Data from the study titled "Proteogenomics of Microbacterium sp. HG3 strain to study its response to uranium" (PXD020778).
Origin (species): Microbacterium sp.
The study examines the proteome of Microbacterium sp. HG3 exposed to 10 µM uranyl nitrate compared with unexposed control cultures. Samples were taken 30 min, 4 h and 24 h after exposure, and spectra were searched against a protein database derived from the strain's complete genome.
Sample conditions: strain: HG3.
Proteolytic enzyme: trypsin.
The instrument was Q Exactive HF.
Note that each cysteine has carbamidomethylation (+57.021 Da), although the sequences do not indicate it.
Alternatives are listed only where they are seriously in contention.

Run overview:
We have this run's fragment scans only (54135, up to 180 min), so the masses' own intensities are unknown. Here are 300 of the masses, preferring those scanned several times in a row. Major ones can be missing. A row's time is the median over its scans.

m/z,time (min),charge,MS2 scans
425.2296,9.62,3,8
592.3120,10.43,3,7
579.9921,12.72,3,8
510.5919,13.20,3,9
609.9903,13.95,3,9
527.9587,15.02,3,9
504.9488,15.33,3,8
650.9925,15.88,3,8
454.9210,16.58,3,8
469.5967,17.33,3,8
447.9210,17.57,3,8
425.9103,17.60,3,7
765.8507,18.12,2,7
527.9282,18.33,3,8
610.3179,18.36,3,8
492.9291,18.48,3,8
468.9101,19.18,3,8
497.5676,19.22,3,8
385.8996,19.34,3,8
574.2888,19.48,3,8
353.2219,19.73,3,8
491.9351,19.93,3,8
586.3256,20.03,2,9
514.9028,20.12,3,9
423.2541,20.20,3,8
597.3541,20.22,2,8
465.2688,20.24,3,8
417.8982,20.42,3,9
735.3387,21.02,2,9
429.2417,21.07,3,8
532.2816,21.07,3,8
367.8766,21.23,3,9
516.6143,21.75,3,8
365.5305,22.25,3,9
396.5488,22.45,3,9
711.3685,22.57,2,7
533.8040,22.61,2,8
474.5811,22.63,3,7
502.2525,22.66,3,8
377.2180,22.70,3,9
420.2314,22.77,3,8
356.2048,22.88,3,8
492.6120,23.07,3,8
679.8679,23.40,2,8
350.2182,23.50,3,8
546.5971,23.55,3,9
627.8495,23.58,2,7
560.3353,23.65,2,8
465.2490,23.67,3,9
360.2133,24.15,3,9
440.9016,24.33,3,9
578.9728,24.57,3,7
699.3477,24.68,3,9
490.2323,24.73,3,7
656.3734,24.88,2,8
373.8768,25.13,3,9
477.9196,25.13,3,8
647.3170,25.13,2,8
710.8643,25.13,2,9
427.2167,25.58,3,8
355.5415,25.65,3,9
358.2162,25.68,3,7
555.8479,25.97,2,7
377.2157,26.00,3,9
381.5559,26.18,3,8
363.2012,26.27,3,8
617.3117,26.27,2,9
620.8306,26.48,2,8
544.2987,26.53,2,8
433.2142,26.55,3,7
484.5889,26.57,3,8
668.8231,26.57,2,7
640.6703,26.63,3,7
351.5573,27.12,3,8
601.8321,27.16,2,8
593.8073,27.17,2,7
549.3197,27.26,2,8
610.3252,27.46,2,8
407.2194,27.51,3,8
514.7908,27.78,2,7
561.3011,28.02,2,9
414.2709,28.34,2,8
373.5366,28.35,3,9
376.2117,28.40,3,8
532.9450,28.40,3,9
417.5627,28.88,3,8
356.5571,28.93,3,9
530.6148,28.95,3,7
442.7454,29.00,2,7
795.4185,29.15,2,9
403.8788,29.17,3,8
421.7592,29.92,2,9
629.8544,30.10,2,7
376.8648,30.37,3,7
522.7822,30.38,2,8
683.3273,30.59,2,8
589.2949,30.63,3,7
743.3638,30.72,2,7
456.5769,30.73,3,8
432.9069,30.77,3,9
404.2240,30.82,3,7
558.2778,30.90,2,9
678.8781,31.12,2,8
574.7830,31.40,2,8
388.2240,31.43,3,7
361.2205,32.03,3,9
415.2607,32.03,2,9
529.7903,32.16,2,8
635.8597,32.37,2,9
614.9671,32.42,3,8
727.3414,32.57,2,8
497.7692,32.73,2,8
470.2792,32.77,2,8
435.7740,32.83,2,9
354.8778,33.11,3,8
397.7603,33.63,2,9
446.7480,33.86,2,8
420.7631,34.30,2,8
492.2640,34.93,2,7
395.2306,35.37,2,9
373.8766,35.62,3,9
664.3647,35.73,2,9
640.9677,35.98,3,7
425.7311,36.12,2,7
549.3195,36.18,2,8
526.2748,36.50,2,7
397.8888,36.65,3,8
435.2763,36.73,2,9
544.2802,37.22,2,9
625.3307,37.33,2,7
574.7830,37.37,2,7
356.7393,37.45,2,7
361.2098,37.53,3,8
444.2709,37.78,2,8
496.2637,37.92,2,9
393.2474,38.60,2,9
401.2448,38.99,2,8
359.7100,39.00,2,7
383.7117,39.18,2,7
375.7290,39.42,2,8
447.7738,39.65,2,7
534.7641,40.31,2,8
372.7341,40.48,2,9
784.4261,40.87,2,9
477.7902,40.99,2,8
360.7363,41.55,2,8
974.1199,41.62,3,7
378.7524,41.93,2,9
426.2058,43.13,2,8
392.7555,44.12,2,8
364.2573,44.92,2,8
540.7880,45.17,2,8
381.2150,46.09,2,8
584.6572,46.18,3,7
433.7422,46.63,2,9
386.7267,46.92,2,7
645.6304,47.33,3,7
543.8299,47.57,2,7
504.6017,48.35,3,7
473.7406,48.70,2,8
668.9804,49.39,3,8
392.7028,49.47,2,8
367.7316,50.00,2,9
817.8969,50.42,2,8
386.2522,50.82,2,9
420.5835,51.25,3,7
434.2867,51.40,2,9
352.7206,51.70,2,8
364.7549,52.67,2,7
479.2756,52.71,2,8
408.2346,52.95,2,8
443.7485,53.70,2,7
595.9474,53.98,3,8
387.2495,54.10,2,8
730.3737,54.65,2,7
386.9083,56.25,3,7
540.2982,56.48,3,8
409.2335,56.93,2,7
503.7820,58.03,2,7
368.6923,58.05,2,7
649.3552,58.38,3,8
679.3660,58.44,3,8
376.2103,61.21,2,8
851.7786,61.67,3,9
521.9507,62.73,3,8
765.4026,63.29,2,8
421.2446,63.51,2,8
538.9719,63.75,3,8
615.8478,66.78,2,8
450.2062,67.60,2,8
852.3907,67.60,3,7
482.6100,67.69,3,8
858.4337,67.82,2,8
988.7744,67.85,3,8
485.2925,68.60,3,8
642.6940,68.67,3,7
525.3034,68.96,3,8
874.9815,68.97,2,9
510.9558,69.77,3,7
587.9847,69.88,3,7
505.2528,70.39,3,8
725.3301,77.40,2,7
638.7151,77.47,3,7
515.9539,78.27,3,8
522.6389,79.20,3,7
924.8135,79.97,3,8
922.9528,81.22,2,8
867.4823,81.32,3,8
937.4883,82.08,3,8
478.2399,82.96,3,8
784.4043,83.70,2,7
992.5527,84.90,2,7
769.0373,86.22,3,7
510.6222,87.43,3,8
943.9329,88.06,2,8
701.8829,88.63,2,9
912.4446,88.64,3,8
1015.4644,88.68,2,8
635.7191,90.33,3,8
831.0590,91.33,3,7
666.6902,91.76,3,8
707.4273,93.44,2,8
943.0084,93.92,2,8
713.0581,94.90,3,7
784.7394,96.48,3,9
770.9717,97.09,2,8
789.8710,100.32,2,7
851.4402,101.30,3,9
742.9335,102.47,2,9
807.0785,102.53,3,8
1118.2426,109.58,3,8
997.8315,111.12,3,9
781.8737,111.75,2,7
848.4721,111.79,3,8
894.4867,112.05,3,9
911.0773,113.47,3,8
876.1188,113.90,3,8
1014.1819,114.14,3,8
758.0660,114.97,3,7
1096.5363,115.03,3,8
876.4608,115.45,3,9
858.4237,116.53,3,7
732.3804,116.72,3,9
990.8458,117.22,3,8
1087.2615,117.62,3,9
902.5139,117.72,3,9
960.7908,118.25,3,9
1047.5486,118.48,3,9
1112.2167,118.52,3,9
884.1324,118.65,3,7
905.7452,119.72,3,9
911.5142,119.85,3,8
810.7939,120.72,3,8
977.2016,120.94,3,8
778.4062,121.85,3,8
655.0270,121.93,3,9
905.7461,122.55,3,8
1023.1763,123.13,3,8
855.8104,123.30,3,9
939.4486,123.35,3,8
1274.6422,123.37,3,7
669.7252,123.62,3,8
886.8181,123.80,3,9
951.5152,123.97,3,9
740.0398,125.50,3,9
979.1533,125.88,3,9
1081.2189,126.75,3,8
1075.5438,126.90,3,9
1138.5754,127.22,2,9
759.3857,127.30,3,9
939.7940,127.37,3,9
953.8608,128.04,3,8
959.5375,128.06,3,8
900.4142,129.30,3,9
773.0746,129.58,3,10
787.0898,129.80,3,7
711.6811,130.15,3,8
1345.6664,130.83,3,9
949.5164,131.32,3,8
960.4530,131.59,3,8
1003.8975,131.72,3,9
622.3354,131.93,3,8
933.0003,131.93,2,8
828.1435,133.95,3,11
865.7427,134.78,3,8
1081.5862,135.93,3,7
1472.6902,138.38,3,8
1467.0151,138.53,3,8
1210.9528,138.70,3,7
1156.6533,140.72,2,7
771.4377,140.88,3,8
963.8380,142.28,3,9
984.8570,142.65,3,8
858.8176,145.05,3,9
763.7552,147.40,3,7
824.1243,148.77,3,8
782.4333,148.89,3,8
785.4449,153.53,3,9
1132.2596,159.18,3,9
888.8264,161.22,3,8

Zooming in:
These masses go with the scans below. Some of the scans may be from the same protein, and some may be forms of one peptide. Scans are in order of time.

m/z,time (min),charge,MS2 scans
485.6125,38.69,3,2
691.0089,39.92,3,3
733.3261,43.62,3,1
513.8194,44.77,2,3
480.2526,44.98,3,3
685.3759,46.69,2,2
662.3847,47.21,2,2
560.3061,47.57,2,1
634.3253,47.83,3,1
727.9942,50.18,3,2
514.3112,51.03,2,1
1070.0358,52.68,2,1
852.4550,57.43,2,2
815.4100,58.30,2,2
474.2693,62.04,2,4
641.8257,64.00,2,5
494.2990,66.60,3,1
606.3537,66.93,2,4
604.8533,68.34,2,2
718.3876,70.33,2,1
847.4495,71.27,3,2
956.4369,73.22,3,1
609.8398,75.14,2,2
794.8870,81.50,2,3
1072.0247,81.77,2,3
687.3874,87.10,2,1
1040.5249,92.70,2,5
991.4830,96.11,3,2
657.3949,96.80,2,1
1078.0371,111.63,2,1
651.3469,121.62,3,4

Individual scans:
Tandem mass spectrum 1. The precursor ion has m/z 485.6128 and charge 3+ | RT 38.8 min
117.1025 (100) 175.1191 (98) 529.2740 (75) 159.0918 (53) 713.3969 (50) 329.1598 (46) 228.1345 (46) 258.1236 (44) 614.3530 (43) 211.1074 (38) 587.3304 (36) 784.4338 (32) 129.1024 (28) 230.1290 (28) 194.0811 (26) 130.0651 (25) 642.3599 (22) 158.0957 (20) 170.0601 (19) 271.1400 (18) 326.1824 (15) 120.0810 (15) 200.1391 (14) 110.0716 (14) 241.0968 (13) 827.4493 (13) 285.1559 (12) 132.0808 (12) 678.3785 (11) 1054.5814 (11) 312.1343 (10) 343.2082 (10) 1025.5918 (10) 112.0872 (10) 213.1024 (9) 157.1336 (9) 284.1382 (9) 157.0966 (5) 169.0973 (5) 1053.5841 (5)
What each peak is: 175.1191 (y(1)) | 343.2082 (y(3)) | 587.3304 (y(5)) | 614.3530 (y(11)^2) | 678.3785 (y(12)^2) | 228.1345 (b(2)) | 285.1559 (b(3)) | 326.1824 (y(3)-NH3) | 827.4493 (y(7)-NH3) | 1054.5814 (y(9)-NH3) | 211.1074 (b(2)-NH3) | 200.1391 (a(2)) | 271.1400 (int(GVN)) | 112.0872 (imm(R-NH3)) | 120.0810 (imm(F))
Matches:
- VQGVNLTRPFPAR - 99%
From: PH domain-containing protein (F6W70_12515, A0AAD3X2H9, Microbacterium maritypicum)
Probably mixed in: WAALPAADR (2+, m/z 485.76): 258.1236 (b(2)) | 329.1598 (b(3)) | 529.2740 (y(5)) | 642.3599 (y(6)) | 713.3969 (y(7)) | 784.4338 (y(8))

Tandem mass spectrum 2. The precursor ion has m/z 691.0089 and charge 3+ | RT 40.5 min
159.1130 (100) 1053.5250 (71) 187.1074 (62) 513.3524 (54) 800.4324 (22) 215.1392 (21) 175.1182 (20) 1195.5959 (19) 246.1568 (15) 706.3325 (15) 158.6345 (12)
What each peak is: 175.1182 (y(1)) | 246.1568 (y(2)) | 706.3325 (y(6)) | 1053.5250 (y(9)) | 1195.5959 (y(11)) | 187.1074 (b(2)) | 159.1130 (a(2)) | 215.1392 (int(IT))
Matches:
- SVLENM(+15.99)VSAAPHITETEAR - 90%
From: ABC-F family ATP-binding cassette domain-containing protein (PWF71_07410, A0AAJ6AQM1, Microbacterium maritypicum)

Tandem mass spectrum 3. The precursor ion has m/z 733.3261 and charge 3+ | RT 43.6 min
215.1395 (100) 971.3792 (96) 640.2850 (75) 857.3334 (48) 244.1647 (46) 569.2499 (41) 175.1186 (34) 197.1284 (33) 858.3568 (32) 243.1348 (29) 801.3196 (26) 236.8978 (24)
What each peak is: 175.1186 (y(1)) | 569.2499 (y(4)) | 640.2850 (y(5)) | 857.3334 (y(7)) | 971.3792 (y(8)) | 243.1348 (b(2)) | 215.1395 (a(2))
Matches:
- ELVM(+15.99)IHCSQLNGCAYCAR - 90%
From: Carboxymuconolactone decarboxylase family protein (PWF71_10350, A0AAJ5SM16, Microbacterium maritypicum)

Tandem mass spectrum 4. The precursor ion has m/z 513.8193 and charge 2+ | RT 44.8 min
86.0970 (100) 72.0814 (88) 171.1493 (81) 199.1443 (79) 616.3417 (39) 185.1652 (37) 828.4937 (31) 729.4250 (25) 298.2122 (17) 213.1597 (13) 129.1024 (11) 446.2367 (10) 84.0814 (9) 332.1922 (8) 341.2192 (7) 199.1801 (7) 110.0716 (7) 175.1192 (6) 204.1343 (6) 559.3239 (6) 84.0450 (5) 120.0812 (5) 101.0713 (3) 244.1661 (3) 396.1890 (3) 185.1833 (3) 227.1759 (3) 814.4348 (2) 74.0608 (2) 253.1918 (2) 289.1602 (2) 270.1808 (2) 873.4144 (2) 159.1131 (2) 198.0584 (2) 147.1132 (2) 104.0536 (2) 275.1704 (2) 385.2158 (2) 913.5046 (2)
What each peak is: 147.1132 (y(1)) | 204.1343 (y(2)) | 275.1704 (y(3)) | 332.1922 (y(4)) | 446.2367 (y(5)) | 559.3239 (y(6)) | 616.3417 (y(7)) | 729.4250 (y(8)) | 828.4937 (y(9)) | 199.1443 (b(2)) | 298.2122 (b(3)) | 129.1024 (y(1)-H2O) | 171.1493 (a(2)) | 185.1652 (int(VL-CO)) | 213.1597 (int(VL)) | 270.1808 (int(VLG)) | 72.0814 (imm(V)) | 84.0814 (imm(K-NH3)) | 86.0970 (imm(L/I))
Matches:
- VVVLGLNGAGK - 99%
From: ABC-F family ATP-binding cassette domain-containing protein (PWF71_07410, A0AAJ6AQM1, Microbacterium maritypicum)

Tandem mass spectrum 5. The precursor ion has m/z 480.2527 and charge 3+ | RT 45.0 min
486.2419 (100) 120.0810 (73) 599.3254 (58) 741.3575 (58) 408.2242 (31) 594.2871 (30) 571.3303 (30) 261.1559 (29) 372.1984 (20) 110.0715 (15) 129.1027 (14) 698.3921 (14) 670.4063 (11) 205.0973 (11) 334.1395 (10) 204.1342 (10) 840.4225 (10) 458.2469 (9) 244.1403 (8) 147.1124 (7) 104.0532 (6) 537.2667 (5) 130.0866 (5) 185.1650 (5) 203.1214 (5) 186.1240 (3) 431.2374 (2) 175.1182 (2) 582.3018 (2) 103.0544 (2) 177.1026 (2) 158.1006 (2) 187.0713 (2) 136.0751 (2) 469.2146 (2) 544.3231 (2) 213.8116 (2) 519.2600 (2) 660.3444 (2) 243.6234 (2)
What each peak is: 147.1124 (y(1)) | 204.1342 (y(2)) | 261.1559 (y(3)) | 408.2242 (y(4)) | 537.2667 (y(5)) | 594.2871 (y(6)) | 741.3575 (y(7)) | 840.4225 (y(8)) | 244.1403 (b(2)) | 372.1984 (b(3)) | 486.2419 (b(4)) | 243.6234 (b(4)^2) | 599.3254 (b(5)) | 698.3921 (b(6)) | 129.1027 (y(1)-H2O) | 130.0866 (y(1)-NH3) | 186.1240 (y(2)-H2O) | 519.2600 (y(5)-H2O) | 469.2146 (b(4)-NH3) | 582.3018 (b(5)-NH3) | 458.2469 (a(4)) | 571.3303 (a(5)) | 177.1026 (int(FG-CO)) | 187.0713 (int(GE)) | 205.0973 (int(FG)) | 334.1395 (int(FGE)) | 120.0810 (imm(F))
Matches:
- RSQNLVFGEFGGK - 99%
From: phosphoserine transaminase (F6W70_04055, A0AAD3ZZJ2, Microbacterium maritypicum)

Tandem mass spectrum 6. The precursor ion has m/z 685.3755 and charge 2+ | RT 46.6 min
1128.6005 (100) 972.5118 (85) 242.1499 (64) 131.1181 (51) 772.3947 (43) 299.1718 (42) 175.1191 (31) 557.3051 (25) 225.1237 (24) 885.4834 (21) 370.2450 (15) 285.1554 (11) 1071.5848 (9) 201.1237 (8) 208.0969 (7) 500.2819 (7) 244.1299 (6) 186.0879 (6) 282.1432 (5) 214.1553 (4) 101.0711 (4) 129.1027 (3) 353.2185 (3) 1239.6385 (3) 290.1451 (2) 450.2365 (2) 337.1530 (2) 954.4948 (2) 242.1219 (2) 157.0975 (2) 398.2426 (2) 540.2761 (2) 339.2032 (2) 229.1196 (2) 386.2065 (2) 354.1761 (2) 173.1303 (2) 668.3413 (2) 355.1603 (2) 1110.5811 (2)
What each peak is: 175.1191 (y(1)) | 290.1451 (y(2)) | 500.2819 (y(4)) | 557.3051 (y(5)) | 772.3947 (y(7)) | 885.4834 (y(8)) | 972.5118 (y(9)) | 1071.5848 (y(10)) | 1128.6005 (y(11)) | 242.1499 (b(2)) | 299.1718 (b(3)) | 398.2426 (b(4)) | 386.2065 (y(3)-NH3) | 540.2761 (y(5)-NH3) | 668.3413 (y(6)-NH3) | 954.4948 (y(9)-H2O) | 1110.5811 (y(11)-H2O) | 1239.6385 (y(12)-NH3) | 225.1237 (b(2)-NH3) | 282.1432 (b(3)-NH3) | 214.1553 (a(2)) | 370.2450 (a(4)) | 129.1027 (int(GV-CO)) | 157.0975 (int(GV)) | 173.1303 (int(SL-CO)) | 186.0879 (int(QG)) | 201.1237 (int(SL)) | 229.1196 (int(ID)) | 244.1299 (int(GVS)) | 285.1554 (int(QGV)) | 101.0711 (imm(Q))
Matches:
- LQGVSLSQGPIDR - 99%
From: PH domain-containing protein (F6W70_12515, A0AAD3X2H9, Microbacterium maritypicum)

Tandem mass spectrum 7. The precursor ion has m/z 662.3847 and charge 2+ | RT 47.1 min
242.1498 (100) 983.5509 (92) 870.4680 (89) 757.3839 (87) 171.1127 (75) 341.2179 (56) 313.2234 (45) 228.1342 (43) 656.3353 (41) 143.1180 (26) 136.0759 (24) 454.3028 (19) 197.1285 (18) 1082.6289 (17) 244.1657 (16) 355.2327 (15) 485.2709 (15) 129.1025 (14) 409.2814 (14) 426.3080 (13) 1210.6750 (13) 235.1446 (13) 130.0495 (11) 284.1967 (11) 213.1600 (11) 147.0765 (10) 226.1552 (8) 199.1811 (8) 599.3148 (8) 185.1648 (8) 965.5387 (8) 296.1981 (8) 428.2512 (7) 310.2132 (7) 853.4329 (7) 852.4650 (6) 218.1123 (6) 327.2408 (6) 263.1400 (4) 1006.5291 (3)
What each peak is: 244.1657 (y(2)) | 428.2512 (y(4)) | 485.2709 (y(5)) | 599.3148 (y(6)) | 656.3353 (y(7)) | 757.3839 (y(8)) | 870.4680 (y(9)) | 983.5509 (y(10)) | 1082.6289 (y(11)) | 1210.6750 (y(13)) | 171.1127 (b(2)) | 242.1498 (b(3)) | 341.2179 (b(4)) | 454.3028 (b(5)) | 129.1025 (y(1)-H2O) | 226.1552 (y(2)-H2O) | 852.4650 (y(9)-H2O) | 965.5387 (y(10)-H2O) | 143.1180 (a(2)) | 313.2234 (a(4)) | 426.3080 (a(5)) | 185.1648 (int(VL-CO)) | 213.1600 (int(VL)) | 228.1342 (int(GAV)) | 284.1967 (int(AVL))
Matches:
- IGAVLLTGNGPSPK - 99%
From: 1,4-dihydroxy-2-naphthoyl-CoA synthase (NMQ05_03820, A0ACD4B834, Microbacterium maritypicum)

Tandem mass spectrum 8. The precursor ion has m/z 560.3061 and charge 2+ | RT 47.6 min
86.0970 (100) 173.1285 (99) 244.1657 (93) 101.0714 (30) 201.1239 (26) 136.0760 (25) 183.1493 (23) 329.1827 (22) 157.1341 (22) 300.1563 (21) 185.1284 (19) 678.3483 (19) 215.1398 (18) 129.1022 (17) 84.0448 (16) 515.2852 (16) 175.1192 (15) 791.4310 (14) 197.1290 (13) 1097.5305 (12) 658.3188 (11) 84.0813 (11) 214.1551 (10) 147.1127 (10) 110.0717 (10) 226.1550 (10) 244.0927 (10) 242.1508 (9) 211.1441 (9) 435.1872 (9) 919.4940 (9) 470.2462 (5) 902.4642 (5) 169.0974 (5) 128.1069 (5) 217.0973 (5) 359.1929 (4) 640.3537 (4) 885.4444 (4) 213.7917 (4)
What each peak is: 147.1127 (y(1)) | 244.1657 (y(2)) | 359.1929 (y(3)) | 515.2852 (y(5)) | 678.3483 (y(6)) | 791.4310 (y(7)) | 919.4940 (y(8)) | 201.1239 (b(2)) | 329.1827 (b(3)) | 129.1022 (y(1)-H2O) | 226.1550 (y(2)-H2O) | 902.4642 (y(8)-NH3) | 173.1285 (a(2)) | 214.1551 (int(IQ-CO)) | 242.1508 (int(IQ)) | 435.1872 (int(YGVD)) | 84.0448 (imm(Q-NH3)) | 84.0813 (imm(K-NH3)) | 86.0970 (imm(L/I)) | 101.0714 (imm(Q)) | 136.0760 (imm(Y))
Matches:
- SIQLYGVDPK - 99%
From: tRNA-dihydrouridine synthase (MLI01_09050, A0A4Y4B6H6, Microbacterium maritypicum)

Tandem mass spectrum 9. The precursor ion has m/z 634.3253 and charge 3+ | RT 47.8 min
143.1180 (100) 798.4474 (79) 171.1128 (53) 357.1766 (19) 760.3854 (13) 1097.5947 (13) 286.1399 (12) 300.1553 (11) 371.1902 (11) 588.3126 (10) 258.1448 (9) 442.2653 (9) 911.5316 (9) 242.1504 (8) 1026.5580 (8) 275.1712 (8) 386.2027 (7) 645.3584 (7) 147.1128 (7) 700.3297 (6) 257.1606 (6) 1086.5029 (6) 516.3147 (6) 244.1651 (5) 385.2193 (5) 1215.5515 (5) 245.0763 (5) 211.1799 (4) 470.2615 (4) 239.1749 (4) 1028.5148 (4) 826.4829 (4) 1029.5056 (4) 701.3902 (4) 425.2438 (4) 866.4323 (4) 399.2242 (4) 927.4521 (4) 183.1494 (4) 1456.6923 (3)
What each peak is: 147.1128 (y(1)) | 275.1712 (y(2)) | 516.3147 (y(4)) | 645.3584 (y(5)) | 760.3854 (y(6)) | 171.1128 (b(2)) | 286.1399 (b(3)) | 357.1766 (b(4)) | 470.2615 (b(5)) | 927.4521 (b(9)) | 257.1606 (y(2)-H2O) | 385.2193 (y(3)-H2O) | 386.2027 (y(3)-NH3) | 143.1180 (a(2)) | 258.1448 (a(3)) | 442.2653 (a(5)) | 245.0763 (int(ED)) | 300.1553 (int(DAL)) | 371.1902 (int(ELQ)) | 399.2242 (int(VDAL))
Matches:
- AVDALREDGTLDELQQK - 99%
From: Amino acid ABC transporter substrate-binding protein (DC432_12475, A0A2T7W9W0, Microbacterium testaceum)
Probably mixed in: AVADLPLGSTAPR (2+, m/z 634.36): 242.1504 (b(3)) | 588.3126 (y(6)) | 701.3902 (y(7)) | 798.4474 (y(8)) | 911.5316 (y(9)) | 1026.5580 (y(10)) | 1097.5947 (y(11))

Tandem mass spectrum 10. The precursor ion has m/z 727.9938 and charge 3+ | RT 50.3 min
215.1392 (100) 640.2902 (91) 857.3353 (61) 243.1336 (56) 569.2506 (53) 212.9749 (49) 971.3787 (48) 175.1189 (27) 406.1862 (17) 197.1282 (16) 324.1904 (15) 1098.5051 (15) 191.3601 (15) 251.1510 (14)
Relative to scan 3, this peptide measures about 16.00 Da lighter. Recurring here: scan 3's b(2), y(1), y(4), y(5), y(7) and y(8).
What each peak is: 175.1189 (y(1)) | 406.1862 (y(3)) | 569.2506 (y(4)) | 640.2902 (y(5)) | 857.3353 (y(7)) | 971.3787 (y(8)) | 243.1336 (b(2)) | 1098.5051 (b(9)) | 324.1904 (b(3)-H2O) | 215.1392 (a(2)) | 251.1510 (int(IH))
Matches:
- ELVMIHCSQLNGCAYCAR - 90%
From: Carboxymuconolactone decarboxylase family protein (PWF71_10350, A0AAJ5SM16, Microbacterium maritypicum)

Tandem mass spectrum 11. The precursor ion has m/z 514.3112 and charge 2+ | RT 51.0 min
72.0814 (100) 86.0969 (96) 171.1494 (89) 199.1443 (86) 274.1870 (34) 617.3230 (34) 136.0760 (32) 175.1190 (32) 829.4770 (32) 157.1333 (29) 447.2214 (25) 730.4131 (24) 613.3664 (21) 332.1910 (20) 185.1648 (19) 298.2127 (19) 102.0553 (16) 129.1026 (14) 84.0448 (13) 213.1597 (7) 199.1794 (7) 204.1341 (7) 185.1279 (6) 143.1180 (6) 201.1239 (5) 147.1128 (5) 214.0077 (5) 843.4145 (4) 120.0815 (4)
Against scan 4, this peptide measures about 0.98 Da heavier. Recurring here: scan 4's b(2), b(3), y(1), y(2) and y(4). Moved by the same mass: scan 4's y(5) to 447.2214, y(7) to 617.3230, y(8) to 730.4131, y(9) to 829.4770.
What each peak is: 147.1128 (y(1)) | 204.1341 (y(2)) | 332.1910 (y(4)) | 447.2214 (y(5)) | 617.3230 (y(7)) | 730.4131 (y(8)) | 829.4770 (y(9)) | 199.1443 (b(2)) | 298.2127 (b(3)) | 129.1026 (y(1)-H2O) | 171.1494 (a(2)) | 185.1648 (int(VL-CO)) | 213.1597 (int(VL)) | 72.0814 (imm(V)) | 86.0969 (imm(L/I))
Matches:
- VVVLGLN(+0.98)GAGK - 99%
From: ABC-F family ATP-binding cassette domain-containing protein (PWF71_07410, A0AAJ6AQM1, Microbacterium maritypicum)

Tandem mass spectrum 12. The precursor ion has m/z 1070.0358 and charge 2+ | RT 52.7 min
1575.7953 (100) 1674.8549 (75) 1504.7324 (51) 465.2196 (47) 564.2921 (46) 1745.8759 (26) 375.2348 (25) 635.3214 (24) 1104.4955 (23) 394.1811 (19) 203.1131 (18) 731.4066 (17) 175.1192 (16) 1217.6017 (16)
What each peak is: 175.1192 (y(1)) | 375.2348 (y(3)) | 731.4066 (y(6)) | 1104.4955 (y(9)) | 1217.6017 (y(10)) | 1504.7324 (y(13)) | 1575.7953 (y(14)) | 1674.8549 (y(15)) | 1745.8759 (y(16)) | 394.1811 (b(4)) | 465.2196 (b(5)) | 564.2921 (b(6)) | 635.3214 (b(7))
Matches:
- AQGHAVASSLLEEDQLDTVR - 90%

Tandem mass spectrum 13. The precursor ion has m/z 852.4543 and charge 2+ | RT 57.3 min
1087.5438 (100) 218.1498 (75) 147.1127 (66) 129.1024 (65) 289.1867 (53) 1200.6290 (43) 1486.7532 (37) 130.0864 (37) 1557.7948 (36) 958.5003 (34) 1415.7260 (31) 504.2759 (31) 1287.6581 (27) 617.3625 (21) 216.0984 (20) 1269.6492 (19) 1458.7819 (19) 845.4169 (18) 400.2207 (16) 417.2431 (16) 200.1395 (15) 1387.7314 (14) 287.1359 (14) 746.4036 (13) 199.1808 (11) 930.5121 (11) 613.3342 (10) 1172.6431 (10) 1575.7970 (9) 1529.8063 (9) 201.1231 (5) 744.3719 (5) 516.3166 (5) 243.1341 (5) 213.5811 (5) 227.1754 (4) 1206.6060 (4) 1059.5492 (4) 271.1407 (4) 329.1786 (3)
What each peak is: 147.1127 (y(1)) | 218.1498 (y(2)) | 289.1867 (y(3)) | 417.2431 (y(4)) | 504.2759 (y(5)) | 617.3625 (y(6)) | 746.4036 (y(7)) | 1206.6060 (y(11)) | 227.1754 (b(2)) | 613.3342 (b(5)) | 744.3719 (b(6)) | 845.4169 (b(7)) | 958.5003 (b(8)) | 1087.5438 (b(9)) | 1200.6290 (b(10)) | 1287.6581 (b(11)) | 1415.7260 (b(12)) | 1486.7532 (b(13)) | 1557.7948 (b(14)) | 129.1024 (y(1)-H2O) | 130.0864 (y(1)-NH3) | 200.1395 (y(2)-H2O) | 201.1231 (y(2)-NH3) | 400.2207 (y(4)-NH3) | 1269.6492 (b(11)-H2O) | 199.1808 (a(2)) | 930.5121 (a(8)) | 1059.5492 (a(9)) | 1387.7314 (a(12)) | 1529.8063 (a(14)) | 216.0984 (int(SQ)) | 243.1341 (int(IE)) | 271.1407 (int(QAA)) | 287.1359 (int(SQA))
Matches:
- LLDRDMTIELSQAAK - 99%
From: ATP-dependent Clp protease ATP-binding subunit (PWF71_14845, A0AAJ5VA97, Microbacterium maritypicum)

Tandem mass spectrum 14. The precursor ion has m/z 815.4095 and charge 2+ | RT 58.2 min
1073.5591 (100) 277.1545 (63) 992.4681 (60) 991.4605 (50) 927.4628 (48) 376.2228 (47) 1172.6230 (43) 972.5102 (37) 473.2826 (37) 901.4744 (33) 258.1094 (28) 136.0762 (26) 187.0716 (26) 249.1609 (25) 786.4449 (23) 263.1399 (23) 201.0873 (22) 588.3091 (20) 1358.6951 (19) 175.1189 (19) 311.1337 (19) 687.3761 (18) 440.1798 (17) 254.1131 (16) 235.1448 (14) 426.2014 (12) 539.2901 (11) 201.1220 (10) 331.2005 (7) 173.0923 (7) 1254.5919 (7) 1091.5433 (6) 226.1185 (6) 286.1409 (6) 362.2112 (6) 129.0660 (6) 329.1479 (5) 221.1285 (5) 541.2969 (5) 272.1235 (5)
What each peak is: 175.1189 (y(1)) | 473.2826 (y(5)) | 588.3091 (y(6)) | 687.3761 (y(7)) | 786.4449 (y(8)) | 901.4744 (y(9)) | 972.5102 (y(10)) | 1073.5591 (y(11)) | 1172.6230 (y(12)) | 1358.6951 (y(14)) | 201.0873 (b(2)) | 272.1235 (b(3)) | 329.1479 (b(4)) | 254.1131 (b(3)-H2O) | 311.1337 (b(4)-H2O) | 440.1798 (b(5)-H2O) | 173.0923 (a(2)) | 129.0660 (int(AG)) | 187.0716 (int(GE)) | 201.1220 (int(VT)) | 258.1094 (int(AGE)) | 286.1409 (int(GEV))
Matches:
- EAAGEVTADVVDGGLAR - 99%

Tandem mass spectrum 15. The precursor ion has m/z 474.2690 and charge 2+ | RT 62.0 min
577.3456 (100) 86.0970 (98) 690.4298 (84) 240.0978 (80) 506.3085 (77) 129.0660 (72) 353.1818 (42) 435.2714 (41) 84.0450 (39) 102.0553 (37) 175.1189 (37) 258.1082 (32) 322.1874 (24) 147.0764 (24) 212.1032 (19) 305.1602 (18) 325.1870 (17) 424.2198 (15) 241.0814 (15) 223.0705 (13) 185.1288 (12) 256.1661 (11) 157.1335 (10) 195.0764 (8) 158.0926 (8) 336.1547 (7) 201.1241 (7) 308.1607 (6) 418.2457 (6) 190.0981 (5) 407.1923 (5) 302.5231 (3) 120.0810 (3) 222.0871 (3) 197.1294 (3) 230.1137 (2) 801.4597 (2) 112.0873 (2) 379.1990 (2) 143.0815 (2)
What each peak is: 175.1189 (y(1)) | 322.1874 (y(2)) | 435.2714 (y(3)) | 506.3085 (y(4)) | 577.3456 (y(5)) | 690.4298 (y(6)) | 258.1082 (b(2)) | 158.0926 (y(1)-NH3) | 305.1602 (y(2)-NH3) | 418.2457 (y(3)-NH3) | 801.4597 (y(7)-NH3) | 240.0978 (b(2)-H2O) | 241.0814 (b(2)-NH3) | 353.1818 (b(3)-H2O) | 424.2198 (b(4)-H2O) | 102.0553 (a(1)) | 230.1137 (a(2)) | 143.0815 (int(AA)) | 157.1335 (int(LA-CO)) | 185.1288 (int(LA)) | 256.1661 (int(LAA)) | 84.0450 (imm(E-H2O)) | 86.0970 (imm(L/I)) | 112.0873 (imm(R-NH3)) | 120.0810 (imm(F))
Matches:
- EQLAALFR - 99%
From: phosphoserine transaminase (F6W70_04055, A0AAD3ZZJ2, Microbacterium maritypicum)

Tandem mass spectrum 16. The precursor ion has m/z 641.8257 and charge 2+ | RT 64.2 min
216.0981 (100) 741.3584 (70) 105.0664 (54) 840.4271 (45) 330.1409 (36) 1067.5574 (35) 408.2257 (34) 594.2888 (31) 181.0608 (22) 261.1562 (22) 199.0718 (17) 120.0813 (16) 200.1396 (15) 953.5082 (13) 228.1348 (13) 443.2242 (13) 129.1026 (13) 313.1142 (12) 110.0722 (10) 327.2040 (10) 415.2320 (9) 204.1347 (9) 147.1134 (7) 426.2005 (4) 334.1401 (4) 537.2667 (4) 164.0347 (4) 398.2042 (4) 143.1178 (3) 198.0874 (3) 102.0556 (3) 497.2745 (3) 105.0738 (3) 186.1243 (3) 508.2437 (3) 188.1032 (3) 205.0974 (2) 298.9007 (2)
Against scan 5, this peptide measures about 156.10 Da lighter. The peaks in common include scan 5's y(1), y(2), y(3), y(4), y(5), y(6), y(7) and y(8). Shifted by that mass: that scan's b(3) to 216.0981 (b(2) here), b(4) to 330.1409 (b(3) here), b(5) to 443.2242 (b(4) here).
What each peak is: 147.1134 (y(1)) | 204.1347 (y(2)) | 261.1562 (y(3)) | 408.2257 (y(4)) | 537.2667 (y(5)) | 594.2888 (y(6)) | 741.3584 (y(7)) | 840.4271 (y(8)) | 953.5082 (y(9)) | 1067.5574 (y(10)) | 216.0981 (b(2)) | 330.1409 (b(3)) | 443.2242 (b(4)) | 129.1026 (y(1)-H2O) | 186.1243 (y(2)-H2O) | 198.0874 (b(2)-H2O) | 199.0718 (b(2)-NH3) | 313.1142 (b(3)-NH3) | 426.2005 (b(4)-NH3) | 188.1032 (a(2)) | 415.2320 (a(4)) | 200.1396 (int(NL-CO)) | 205.0974 (int(FG)) | 228.1348 (int(NL)) | 327.2040 (int(NLV)) | 334.1401 (int(FGE)) | 102.0556 (imm(E)) | 120.0813 (imm(F))
Matches:
- SQNLVFGEFGGK - 99%
From: phosphoserine transaminase (F6W70_04055, A0AAD3ZZJ2, Microbacterium maritypicum)

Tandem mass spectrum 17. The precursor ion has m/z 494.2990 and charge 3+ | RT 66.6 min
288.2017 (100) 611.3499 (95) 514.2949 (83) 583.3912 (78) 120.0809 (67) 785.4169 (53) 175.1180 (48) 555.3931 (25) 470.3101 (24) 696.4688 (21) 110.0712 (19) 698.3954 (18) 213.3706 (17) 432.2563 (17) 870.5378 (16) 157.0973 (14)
What each peak is: 175.1180 (y(1)) | 288.2017 (y(2)) | 514.2949 (y(4)) | 611.3499 (y(5)) | 698.3954 (y(6)) | 785.4169 (y(7)) | 470.3101 (b(4)) | 583.3912 (b(5)) | 696.4688 (b(6)) | 870.5378 (b(8)) | 555.3931 (a(5))
Matches:
- LRLSILSSPPELR - 99%
From: ATP-dependent Clp protease ATP-binding subunit (PWF71_14845, A0AAJ5VA97, Microbacterium maritypicum)

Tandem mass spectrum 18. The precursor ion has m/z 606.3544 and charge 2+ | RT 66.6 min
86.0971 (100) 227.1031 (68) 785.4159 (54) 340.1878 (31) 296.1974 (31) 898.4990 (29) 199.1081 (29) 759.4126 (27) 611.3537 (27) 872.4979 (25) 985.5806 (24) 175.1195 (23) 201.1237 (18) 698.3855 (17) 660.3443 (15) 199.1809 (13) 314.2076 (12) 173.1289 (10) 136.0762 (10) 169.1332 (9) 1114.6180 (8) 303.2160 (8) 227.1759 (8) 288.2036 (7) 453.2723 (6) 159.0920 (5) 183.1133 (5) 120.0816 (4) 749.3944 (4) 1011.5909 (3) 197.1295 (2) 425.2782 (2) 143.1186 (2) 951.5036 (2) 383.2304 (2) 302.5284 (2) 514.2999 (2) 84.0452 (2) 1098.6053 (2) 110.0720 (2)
Against scan 17, the neutral mass is about 269.18 Da lighter. Shared peaks include that scan's y(1), y(2), y(4), y(5), y(6) and y(7). Moved by the same mass: scan 17's b(4) to 201.1237 (b(2) here), b(5) to 314.2076 (b(3) here).
What each peak is: 175.1195 (y(1)) | 288.2036 (y(2)) | 514.2999 (y(4)) | 611.3537 (y(5)) | 698.3855 (y(6)) | 785.4159 (y(7)) | 898.4990 (y(8)) | 1011.5909 (y(9)) | 201.1237 (b(2)) | 314.2076 (b(3)) | 183.1133 (b(2)-H2O) | 296.1974 (b(3)-H2O) | 173.1289 (a(2)) | 199.1081 (int(PE-CO)) | 199.1809 (int(IL-CO)) | 227.1031 (int(PE)) | 227.1759 (int(IL)) | 340.1878 (int(PEL)) | 84.0452 (imm(E-H2O)) | 86.0971 (imm(L/I))
Matches:
- LSILSSPPELR - 99%
From: ATP-dependent Clp protease ATP-binding subunit (PWF71_14845, A0AAJ5VA97, Microbacterium maritypicum)

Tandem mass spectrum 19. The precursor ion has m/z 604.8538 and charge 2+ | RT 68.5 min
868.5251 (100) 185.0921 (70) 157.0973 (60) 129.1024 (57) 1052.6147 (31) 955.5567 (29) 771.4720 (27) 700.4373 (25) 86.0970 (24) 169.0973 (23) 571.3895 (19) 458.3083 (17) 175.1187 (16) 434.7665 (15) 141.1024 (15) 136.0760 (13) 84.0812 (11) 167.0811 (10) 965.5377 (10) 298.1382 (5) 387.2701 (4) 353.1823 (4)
What each peak is: 175.1187 (y(1)) | 387.2701 (y(3)) | 458.3083 (y(4)) | 571.3895 (y(5)) | 700.4373 (y(6)) | 771.4720 (y(7)) | 868.5251 (y(8)) | 434.7665 (y(8)^2) | 955.5567 (y(9)) | 1052.6147 (y(10)) | 157.0973 (b(2)) | 129.1024 (a(2)) | 141.1024 (int(PA-CO)) | 167.0811 (int(PS-H2O)) | 169.0973 (int(PA)) | 185.0921 (int(PS)) | 298.1382 (int(PAE)) | 353.1823 (int(PSPA)) | 86.0970 (imm(L/I))
Matches:
- GVPSPAELAVLR - 99%

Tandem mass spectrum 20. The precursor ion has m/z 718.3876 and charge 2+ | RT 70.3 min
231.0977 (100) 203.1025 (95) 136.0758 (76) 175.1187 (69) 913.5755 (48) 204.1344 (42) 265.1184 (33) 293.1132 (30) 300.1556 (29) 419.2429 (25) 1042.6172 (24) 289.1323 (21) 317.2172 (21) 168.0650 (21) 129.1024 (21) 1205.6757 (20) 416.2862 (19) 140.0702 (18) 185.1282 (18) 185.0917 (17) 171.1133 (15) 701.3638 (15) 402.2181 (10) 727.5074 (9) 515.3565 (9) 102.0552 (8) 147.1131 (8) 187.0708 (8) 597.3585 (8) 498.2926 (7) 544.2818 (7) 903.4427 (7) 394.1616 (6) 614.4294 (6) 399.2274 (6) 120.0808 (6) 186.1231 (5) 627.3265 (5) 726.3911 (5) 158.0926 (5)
What each peak is: 147.1131 (y(1)) | 204.1344 (y(2)) | 317.2172 (y(3)) | 416.2862 (y(4)) | 515.3565 (y(5)) | 614.4294 (y(6)) | 727.5074 (y(7)) | 913.5755 (y(9)) | 1042.6172 (y(10)) | 1205.6757 (y(11)) | 231.0977 (b(2)) | 394.1616 (b(3)) | 129.1024 (y(1)-H2O) | 186.1231 (y(2)-H2O) | 203.1025 (a(2)) | 171.1133 (int(IG)) | 187.0708 (int(EG)) | 265.1184 (int(EY-CO)) | 293.1132 (int(EY)) | 300.1556 (int(GEL)) | 399.2274 (int(GELV)) | 102.0552 (imm(E)) | 136.0758 (imm(Y))
Matches:
- TEYEGELVVVIGK - 99%
From: Fumarylacetoacetate hydrolase family protein (NMQ05_10020, A0ACD4B1T4, Microbacterium maritypicum)

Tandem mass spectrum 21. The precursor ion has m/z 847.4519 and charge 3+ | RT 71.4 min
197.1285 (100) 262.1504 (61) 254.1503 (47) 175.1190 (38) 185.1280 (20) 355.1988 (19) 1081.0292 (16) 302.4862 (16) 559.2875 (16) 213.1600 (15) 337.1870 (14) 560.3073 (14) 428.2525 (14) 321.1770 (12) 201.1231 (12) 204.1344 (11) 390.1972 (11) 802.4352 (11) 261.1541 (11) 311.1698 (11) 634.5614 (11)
What each peak is: none
Matches: not identified

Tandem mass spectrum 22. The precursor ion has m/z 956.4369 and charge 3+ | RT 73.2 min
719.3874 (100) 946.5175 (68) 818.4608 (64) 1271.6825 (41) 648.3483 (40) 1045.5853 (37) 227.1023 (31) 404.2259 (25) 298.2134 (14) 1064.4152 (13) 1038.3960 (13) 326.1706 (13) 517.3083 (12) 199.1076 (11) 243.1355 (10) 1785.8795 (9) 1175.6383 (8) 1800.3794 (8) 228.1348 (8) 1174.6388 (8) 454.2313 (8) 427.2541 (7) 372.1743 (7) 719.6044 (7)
What each peak is: none
Matches: unassigned

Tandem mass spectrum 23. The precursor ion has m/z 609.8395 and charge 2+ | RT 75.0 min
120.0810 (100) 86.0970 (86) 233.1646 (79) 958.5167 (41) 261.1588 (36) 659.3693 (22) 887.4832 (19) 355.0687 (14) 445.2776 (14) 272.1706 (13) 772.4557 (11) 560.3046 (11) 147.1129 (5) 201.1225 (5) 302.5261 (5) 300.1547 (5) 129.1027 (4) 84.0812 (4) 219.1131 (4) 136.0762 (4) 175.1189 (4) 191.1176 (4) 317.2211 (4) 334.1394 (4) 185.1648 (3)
What each peak is: 147.1129 (y(1)) | 317.2211 (y(3)) | 445.2776 (y(4)) | 772.4557 (y(7)) | 887.4832 (y(8)) | 958.5167 (y(9)) | 261.1588 (b(2)) | 560.3046 (b(5)) | 659.3693 (b(6)) | 129.1027 (y(1)-H2O) | 233.1646 (a(2)) | 191.1176 (int(FA-CO)) | 219.1131 (int(FA)) | 300.1547 (int(ADI)) | 334.1394 (int(FAD)) | 84.0812 (imm(K-NH3)) | 86.0970 (imm(L/I)) | 120.0810 (imm(F))
Matches:
- LFADIVDQAVK - 99%
From: tRNA-dihydrouridine synthase (MLI01_09050, A0A4Y4B6H6, Microbacterium maritypicum)

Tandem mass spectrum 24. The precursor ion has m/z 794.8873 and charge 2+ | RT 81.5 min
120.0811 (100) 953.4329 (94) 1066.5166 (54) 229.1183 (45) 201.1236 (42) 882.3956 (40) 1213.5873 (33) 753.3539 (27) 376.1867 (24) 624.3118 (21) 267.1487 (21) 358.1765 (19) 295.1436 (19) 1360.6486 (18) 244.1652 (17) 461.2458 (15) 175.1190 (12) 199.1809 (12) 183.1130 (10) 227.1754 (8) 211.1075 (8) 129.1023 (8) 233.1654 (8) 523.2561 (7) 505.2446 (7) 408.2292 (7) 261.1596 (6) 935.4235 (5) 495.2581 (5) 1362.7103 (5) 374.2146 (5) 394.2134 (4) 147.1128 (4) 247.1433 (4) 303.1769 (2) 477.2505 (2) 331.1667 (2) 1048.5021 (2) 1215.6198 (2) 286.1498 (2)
What each peak is: 175.1190 (y(1)) | 303.1769 (y(2)) | 374.2146 (y(3)) | 461.2458 (y(4)) | 624.3118 (y(5)) | 753.3539 (y(6)) | 882.3956 (y(7)) | 953.4329 (y(8)) | 1066.5166 (y(9)) | 1213.5873 (y(10)) | 1360.6486 (y(11)) | 229.1183 (b(2)) | 376.1867 (b(3)) | 523.2561 (b(4)) | 286.1498 (y(2)-NH3) | 935.4235 (y(8)-H2O) | 1048.5021 (y(9)-H2O) | 211.1075 (b(2)-H2O) | 358.1765 (b(3)-H2O) | 505.2446 (b(4)-H2O) | 201.1236 (a(2)) | 495.2581 (a(4)) | 233.1654 (int(FL-CO)) | 247.1433 (int(VF)) | 261.1596 (int(FL)) | 267.1487 (int(FF-CO)) | 295.1436 (int(FF)) | 394.2134 (int(VFF)) | 408.2292 (int(FFL)) | 120.0811 (imm(F))
Matches:
- EVFFLAEEYSAQR - 99%
From: 1,4-dihydroxy-2-naphthoyl-CoA synthase (NMQ05_03820, A0ACD4B834, Microbacterium maritypicum)

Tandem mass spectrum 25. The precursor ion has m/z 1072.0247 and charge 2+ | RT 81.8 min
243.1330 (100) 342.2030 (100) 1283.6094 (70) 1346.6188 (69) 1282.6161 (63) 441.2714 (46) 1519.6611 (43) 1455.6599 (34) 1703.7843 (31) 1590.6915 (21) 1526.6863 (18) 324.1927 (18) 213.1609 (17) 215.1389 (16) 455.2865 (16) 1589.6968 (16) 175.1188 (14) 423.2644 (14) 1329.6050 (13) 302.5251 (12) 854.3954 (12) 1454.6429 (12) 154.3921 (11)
What each peak is: 175.1188 (y(1)) | 854.3954 (y(8)) | 1346.6188 (y(12)) | 1589.6968 (y(15)) | 243.1330 (b(2)) | 342.2030 (b(3)) | 441.2714 (b(4)) | 1282.6161 (y(12)-CH4SO) | 324.1927 (b(3)-H2O) | 423.2644 (b(4)-H2O) | 215.1389 (a(2)) | 213.1609 (int(LV)) | 1283.6094 (y(12)-CH4SO+i) | 1590.6915 (y(15)+i)
Matches:
- ELVVLAGDPM(+15.99)FTGYETTGAR - 90%
From: Fumarylacetoacetate hydrolase family protein (NMQ05_10020, A0ACD4B1T4, Microbacterium maritypicum)

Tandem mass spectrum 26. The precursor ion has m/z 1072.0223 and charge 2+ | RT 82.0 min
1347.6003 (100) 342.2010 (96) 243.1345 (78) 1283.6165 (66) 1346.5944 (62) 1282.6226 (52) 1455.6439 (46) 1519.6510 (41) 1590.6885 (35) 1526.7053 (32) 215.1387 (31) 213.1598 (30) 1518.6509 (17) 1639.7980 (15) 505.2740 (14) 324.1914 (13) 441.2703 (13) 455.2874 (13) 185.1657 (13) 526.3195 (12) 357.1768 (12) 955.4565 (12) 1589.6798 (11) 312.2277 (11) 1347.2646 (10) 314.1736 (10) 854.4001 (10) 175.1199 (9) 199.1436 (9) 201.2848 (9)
Same precursor as scan 25 and at about the same time. Shared peaks include that scan's b(2), b(3), b(4), y(1), y(8), y(12) and y(15).
What each peak is: 175.1199 (y(1)) | 505.2740 (y(5)) | 854.4001 (y(8)) | 955.4565 (y(9)) | 1346.5944 (y(12)) | 1518.6509 (y(14)) | 1589.6798 (y(15)) | 243.1345 (b(2)) | 342.2010 (b(3)) | 441.2703 (b(4)) | 324.1914 (b(3)-H2O) | 215.1387 (a(2)) | 185.1657 (int(LV-CO)) | 199.1436 (int(VV)) | 213.1598 (int(LV)) | 312.2277 (int(LVV)) | 357.1768 (int(LAGD)) | 1347.6003 (y(12)+i)
Matches:
- ELVVLAGDPM(+15.99)FTGYETTGAR - 99%
From: Fumarylacetoacetate hydrolase family protein (NMQ05_10020, A0ACD4B1T4, Microbacterium maritypicum)

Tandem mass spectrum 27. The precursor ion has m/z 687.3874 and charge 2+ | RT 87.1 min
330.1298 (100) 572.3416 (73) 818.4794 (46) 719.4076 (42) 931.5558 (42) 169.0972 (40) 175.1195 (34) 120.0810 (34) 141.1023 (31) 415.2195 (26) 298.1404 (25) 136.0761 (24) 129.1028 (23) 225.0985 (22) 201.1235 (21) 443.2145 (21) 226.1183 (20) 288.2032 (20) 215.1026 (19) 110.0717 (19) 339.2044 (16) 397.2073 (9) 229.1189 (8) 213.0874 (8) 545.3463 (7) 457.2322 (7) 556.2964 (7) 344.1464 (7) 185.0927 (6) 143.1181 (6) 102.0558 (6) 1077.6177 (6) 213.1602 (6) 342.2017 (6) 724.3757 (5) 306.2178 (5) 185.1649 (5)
What each peak is: 572.3416 (y(5)) | 719.4076 (y(6)) | 818.4794 (y(7)) | 931.5558 (y(8)) | 215.1026 (b(2)) | 330.1298 (b(3)) | 443.2145 (b(4)) | 556.2964 (b(5)) | 129.1028 (y(1)-H2O) | 415.2195 (a(4)) | 185.1649 (int(IV-CO)) | 201.1235 (int(LS)) | 213.1602 (int(IV)) | 226.1183 (int(PQ)) | 229.1189 (int(DI)) | 339.2044 (int(PQL)) | 342.2017 (int(DII)) | 344.1464 (int(DDI)) | 457.2322 (int(DDII)) | 120.0810 (imm(F))
Matches:
- VDDIIVFPQLSK - 99%
From: ATP-dependent Clp protease ATP-binding subunit (PWF71_14845, A0AAJ5VA97, Microbacterium maritypicum)

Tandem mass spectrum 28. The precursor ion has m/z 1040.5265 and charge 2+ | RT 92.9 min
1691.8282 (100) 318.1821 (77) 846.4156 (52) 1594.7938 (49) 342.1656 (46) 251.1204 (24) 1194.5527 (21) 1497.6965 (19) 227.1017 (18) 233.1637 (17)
What each peak is: 1194.5527 (y(11)) | 1497.6965 (y(14)) | 1594.7938 (y(15)) | 1691.8282 (y(16)) | 846.4156 (y(16)^2) | 318.1821 (b(3)) | 233.1637 (a(2))
Matches:
- LFGAPPGFVGFEEGGQLTEK - 90%
From: ATP-dependent Clp protease ATP-binding subunit (PWF71_14845, A0AAJ5VA97, Microbacterium maritypicum)

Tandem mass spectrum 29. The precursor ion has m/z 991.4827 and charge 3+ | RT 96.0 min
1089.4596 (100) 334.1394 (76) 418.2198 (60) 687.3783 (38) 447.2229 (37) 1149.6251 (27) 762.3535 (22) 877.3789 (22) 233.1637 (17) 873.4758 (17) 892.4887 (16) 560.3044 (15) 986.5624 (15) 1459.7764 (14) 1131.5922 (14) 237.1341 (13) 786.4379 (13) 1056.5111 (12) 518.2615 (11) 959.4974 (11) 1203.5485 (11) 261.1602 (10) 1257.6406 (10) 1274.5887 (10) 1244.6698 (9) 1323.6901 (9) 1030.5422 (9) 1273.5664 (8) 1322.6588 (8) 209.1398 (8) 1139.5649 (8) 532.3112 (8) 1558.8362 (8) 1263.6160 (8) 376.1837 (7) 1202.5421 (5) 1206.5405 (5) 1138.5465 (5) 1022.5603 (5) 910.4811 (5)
What each peak is: none
Matches: unidentified
Part of the spectrum fits: HVVDDKVVPIVGGVVGSALTAWDVANAKR (3+, m/z 991.55): 237.1341 (b(2)) | 892.4887 (b(8)) | 1030.5422 (y(9)) | 1131.5922 (y(10)) | 1244.6698 (y(11)) | 1558.8362 (y(15))

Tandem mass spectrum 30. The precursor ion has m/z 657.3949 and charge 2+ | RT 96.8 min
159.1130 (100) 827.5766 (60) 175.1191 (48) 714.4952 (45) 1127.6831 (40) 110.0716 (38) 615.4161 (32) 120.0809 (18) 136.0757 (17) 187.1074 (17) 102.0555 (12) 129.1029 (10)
What each peak is: 175.1191 (y(1)) | 615.4161 (y(5)) | 714.4952 (y(6)) | 827.5766 (y(7)) | 1127.6831 (y(10)) | 187.1074 (b(2)) | 159.1130 (a(2))
Matches:
- SVDNALVLTLLR - 90%
From: Uncharacterized protein (MLI01_16600, A0A4Y4B4K8, Microbacterium maritypicum)

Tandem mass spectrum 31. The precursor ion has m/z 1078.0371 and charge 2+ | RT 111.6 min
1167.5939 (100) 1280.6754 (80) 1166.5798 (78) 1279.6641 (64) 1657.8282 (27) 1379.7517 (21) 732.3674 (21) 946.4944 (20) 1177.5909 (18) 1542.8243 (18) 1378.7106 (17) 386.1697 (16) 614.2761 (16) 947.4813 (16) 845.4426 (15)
What each peak is: 732.3674 (y(7)) | 845.4426 (y(8)) | 946.4944 (y(9)) | 1166.5798 (y(11)) | 1279.6641 (y(12)) | 1378.7106 (y(13)) | 386.1697 (b(4)) | 614.2761 (b(6)) | 1280.6754 (y(12)+i)
Matches:
- AENALDYVLGYTIGNDVTAR - 90%
From: Fumarylacetoacetate hydrolase family protein (NMQ05_10020, A0ACD4B1T4, Microbacterium maritypicum)

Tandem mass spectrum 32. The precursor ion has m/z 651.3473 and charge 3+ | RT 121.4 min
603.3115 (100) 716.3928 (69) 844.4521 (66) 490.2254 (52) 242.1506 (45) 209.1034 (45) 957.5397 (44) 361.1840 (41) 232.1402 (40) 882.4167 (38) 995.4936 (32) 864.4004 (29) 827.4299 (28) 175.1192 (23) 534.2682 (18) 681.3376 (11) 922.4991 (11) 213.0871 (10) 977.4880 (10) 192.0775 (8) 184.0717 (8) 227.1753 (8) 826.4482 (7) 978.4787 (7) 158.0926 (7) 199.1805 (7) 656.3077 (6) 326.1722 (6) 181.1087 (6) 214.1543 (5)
What each peak is: 175.1192 (y(1)) | 232.1402 (y(2)) | 361.1840 (y(3)) | 490.2254 (y(4)) | 603.3115 (y(5)) | 716.3928 (y(6)) | 844.4521 (y(7)) | 957.5397 (y(8)) | 209.1034 (b(2)) | 534.2682 (b(5)) | 681.3376 (b(6)) | 882.4167 (b(8)) | 995.4936 (b(9)) | 158.0926 (y(1)-NH3) | 826.4482 (y(7)-H2O) | 827.4299 (y(7)-NH3) | 864.4004 (b(8)-H2O) | 977.4880 (b(9)-H2O) | 978.4787 (b(9)-NH3) | 181.1087 (a(2)) | 199.1805 (int(LL-CO)) | 213.0871 (int(PD)) | 214.1543 (int(LQ-CO)) | 227.1753 (int(LL)) | 242.1506 (int(LQ)) | 326.1722 (int(PDI))
Matches:
- AHPDIFNSLLQILEEGR - 99%
From: ATP-dependent Clp protease ATP-binding subunit (PWF71_14845, A0AAJ5VA97, Microbacterium maritypicum)

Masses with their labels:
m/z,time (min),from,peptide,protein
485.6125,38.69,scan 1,VQGVNLTRPFPAR,PH domain-containing protein (A0AAD3X2H9)
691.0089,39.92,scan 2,SVLENM(+15.99)VSAAPHITETEAR,ABC-F family ATP-binding cassette domain-containing protein (A0AAJ6AQM1)
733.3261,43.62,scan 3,ELVM(+15.99)IHCSQLNGCAYCAR,Carboxymuconolactone decarboxylase family protein (A0AAJ5SM16)
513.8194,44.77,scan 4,VVVLGLNGAGK,ABC-F family ATP-binding cassette domain-containing protein (A0AAJ6AQM1)
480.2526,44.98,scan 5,RSQNLVFGEFGGK,phosphoserine transaminase (A0AAD3ZZJ2)
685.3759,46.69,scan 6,LQGVSLSQGPIDR,PH domain-containing protein (A0AAD3X2H9)
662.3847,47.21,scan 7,IGAVLLTGNGPSPK,"1,4-dihydroxy-2-naphthoyl-CoA synthase (A0ACD4B834)"
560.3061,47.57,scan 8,SIQLYGVDPK,tRNA-dihydrouridine synthase (A0A4Y4B6H6)
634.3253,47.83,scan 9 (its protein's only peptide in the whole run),AVDALREDGTLDELQQK,Amino acid ABC transporter substrate-binding protein (A0A2T7W9W0) (rests on one peptide)
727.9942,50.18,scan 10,ELVMIHCSQLNGCAYCAR,Carboxymuconolactone decarboxylase family protein (A0AAJ5SM16)
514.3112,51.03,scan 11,VVVLGLN(+0.98)GAGK,ABC-F family ATP-binding cassette domain-containing protein (A0AAJ6AQM1)
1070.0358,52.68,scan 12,AQGHAVASSLLEEDQLDTVR,-
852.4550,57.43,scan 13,LLDRDMTIELSQAAK,ATP-dependent Clp protease ATP-binding subunit (A0AAJ5VA97)
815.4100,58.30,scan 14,EAAGEVTADVVDGGLAR,-
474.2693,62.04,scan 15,EQLAALFR,phosphoserine transaminase (A0AAD3ZZJ2)
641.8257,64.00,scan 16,SQNLVFGEFGGK,phosphoserine transaminase (A0AAD3ZZJ2)
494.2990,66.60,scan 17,LRLSILSSPPELR,ATP-dependent Clp protease ATP-binding subunit (A0AAJ5VA97)
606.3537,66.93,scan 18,LSILSSPPELR,ATP-dependent Clp protease ATP-binding subunit (A0AAJ5VA97)
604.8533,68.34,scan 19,GVPSPAELAVLR,-
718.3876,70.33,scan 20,TEYEGELVVVIGK,Fumarylacetoacetate hydrolase family protein (A0ACD4B1T4)
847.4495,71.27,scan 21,no label,-
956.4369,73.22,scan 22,no label,-
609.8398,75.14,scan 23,LFADIVDQAVK,tRNA-dihydrouridine synthase (A0A4Y4B6H6)
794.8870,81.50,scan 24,EVFFLAEEYSAQR,"1,4-dihydroxy-2-naphthoyl-CoA synthase (A0ACD4B834)"
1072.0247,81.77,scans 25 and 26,ELVVLAGDPM(+15.99)FTGYETTGAR,Fumarylacetoacetate hydrolase family protein (A0ACD4B1T4)
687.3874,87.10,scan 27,VDDIIVFPQLSK,ATP-dependent Clp protease ATP-binding subunit (A0AAJ5VA97)
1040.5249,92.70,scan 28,LFGAPPGFVGFEEGGQLTEK,ATP-dependent Clp protease ATP-binding subunit (A0AAJ5VA97)
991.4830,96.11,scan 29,no label,-
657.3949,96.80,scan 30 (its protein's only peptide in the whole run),SVDNALVLTLLR,Uncharacterized protein (A0A4Y4B4K8) (rests on one peptide)
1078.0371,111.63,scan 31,AENALDYVLGYTIGNDVTAR,Fumarylacetoacetate hydrolase family protein (A0ACD4B1T4)
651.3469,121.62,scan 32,AHPDIFNSLLQILEEGR,ATP-dependent Clp protease ATP-binding subunit (A0AAJ5VA97)

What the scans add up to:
- Scans 1 and 6: 2 peptides of PH domain-containing protein (F6W70_12515, A0AAD3X2H9, Microbacterium maritypicum). These scans cover residues 146-158 and 487-499 of its 681 residues.
- Scans 2, 4 and 11: 2 peptides of ABC-F family ATP-binding cassette domain-containing protein (PWF71_07410, A0AAJ6AQM1, Microbacterium maritypicum). These scans cover residues 354-364 and 405-423 of its 532 residues.
- Scans 5, 15 and 16: 3 peptides of phosphoserine transaminase (F6W70_04055, A0AAD3ZZJ2, Microbacterium maritypicum). These scans cover residues 57-64 and 93-105 of its 370 residues.
- Scans 7 and 24: 2 peptides of 1,4-dihydroxy-2-naphthoyl-CoA synthase (NMQ05_03820, A0ACD4B834, Microbacterium maritypicum). These scans cover residues 72-85 and 203-215 of its 306 residues.
- Scans 8 and 23: 2 peptides of tRNA-dihydrouridine synthase (MLI01_09050, A0A4Y4B6H6, Microbacterium maritypicum). These scans cover residues 78-87 and 131-141 of its 384 residues.
- Scans 13, 17, 18, 27, 28 and 32: 6 peptides of ATP-dependent Clp protease ATP-binding subunit (PWF71_14845, A0AAJ5VA97, Microbacterium maritypicum). These scans cover residues 410-422, 594-613, 630-646, 713-724 and 742-756 of its 844 residues.
- Scans 20, 25, 26 and 31: 3 peptides of Fumarylacetoacetate hydrolase family protein (NMQ05_10020, A0ACD4B1T4, Microbacterium maritypicum). These scans cover residues 21-40, 106-118 and 125-144 of its 258 residues.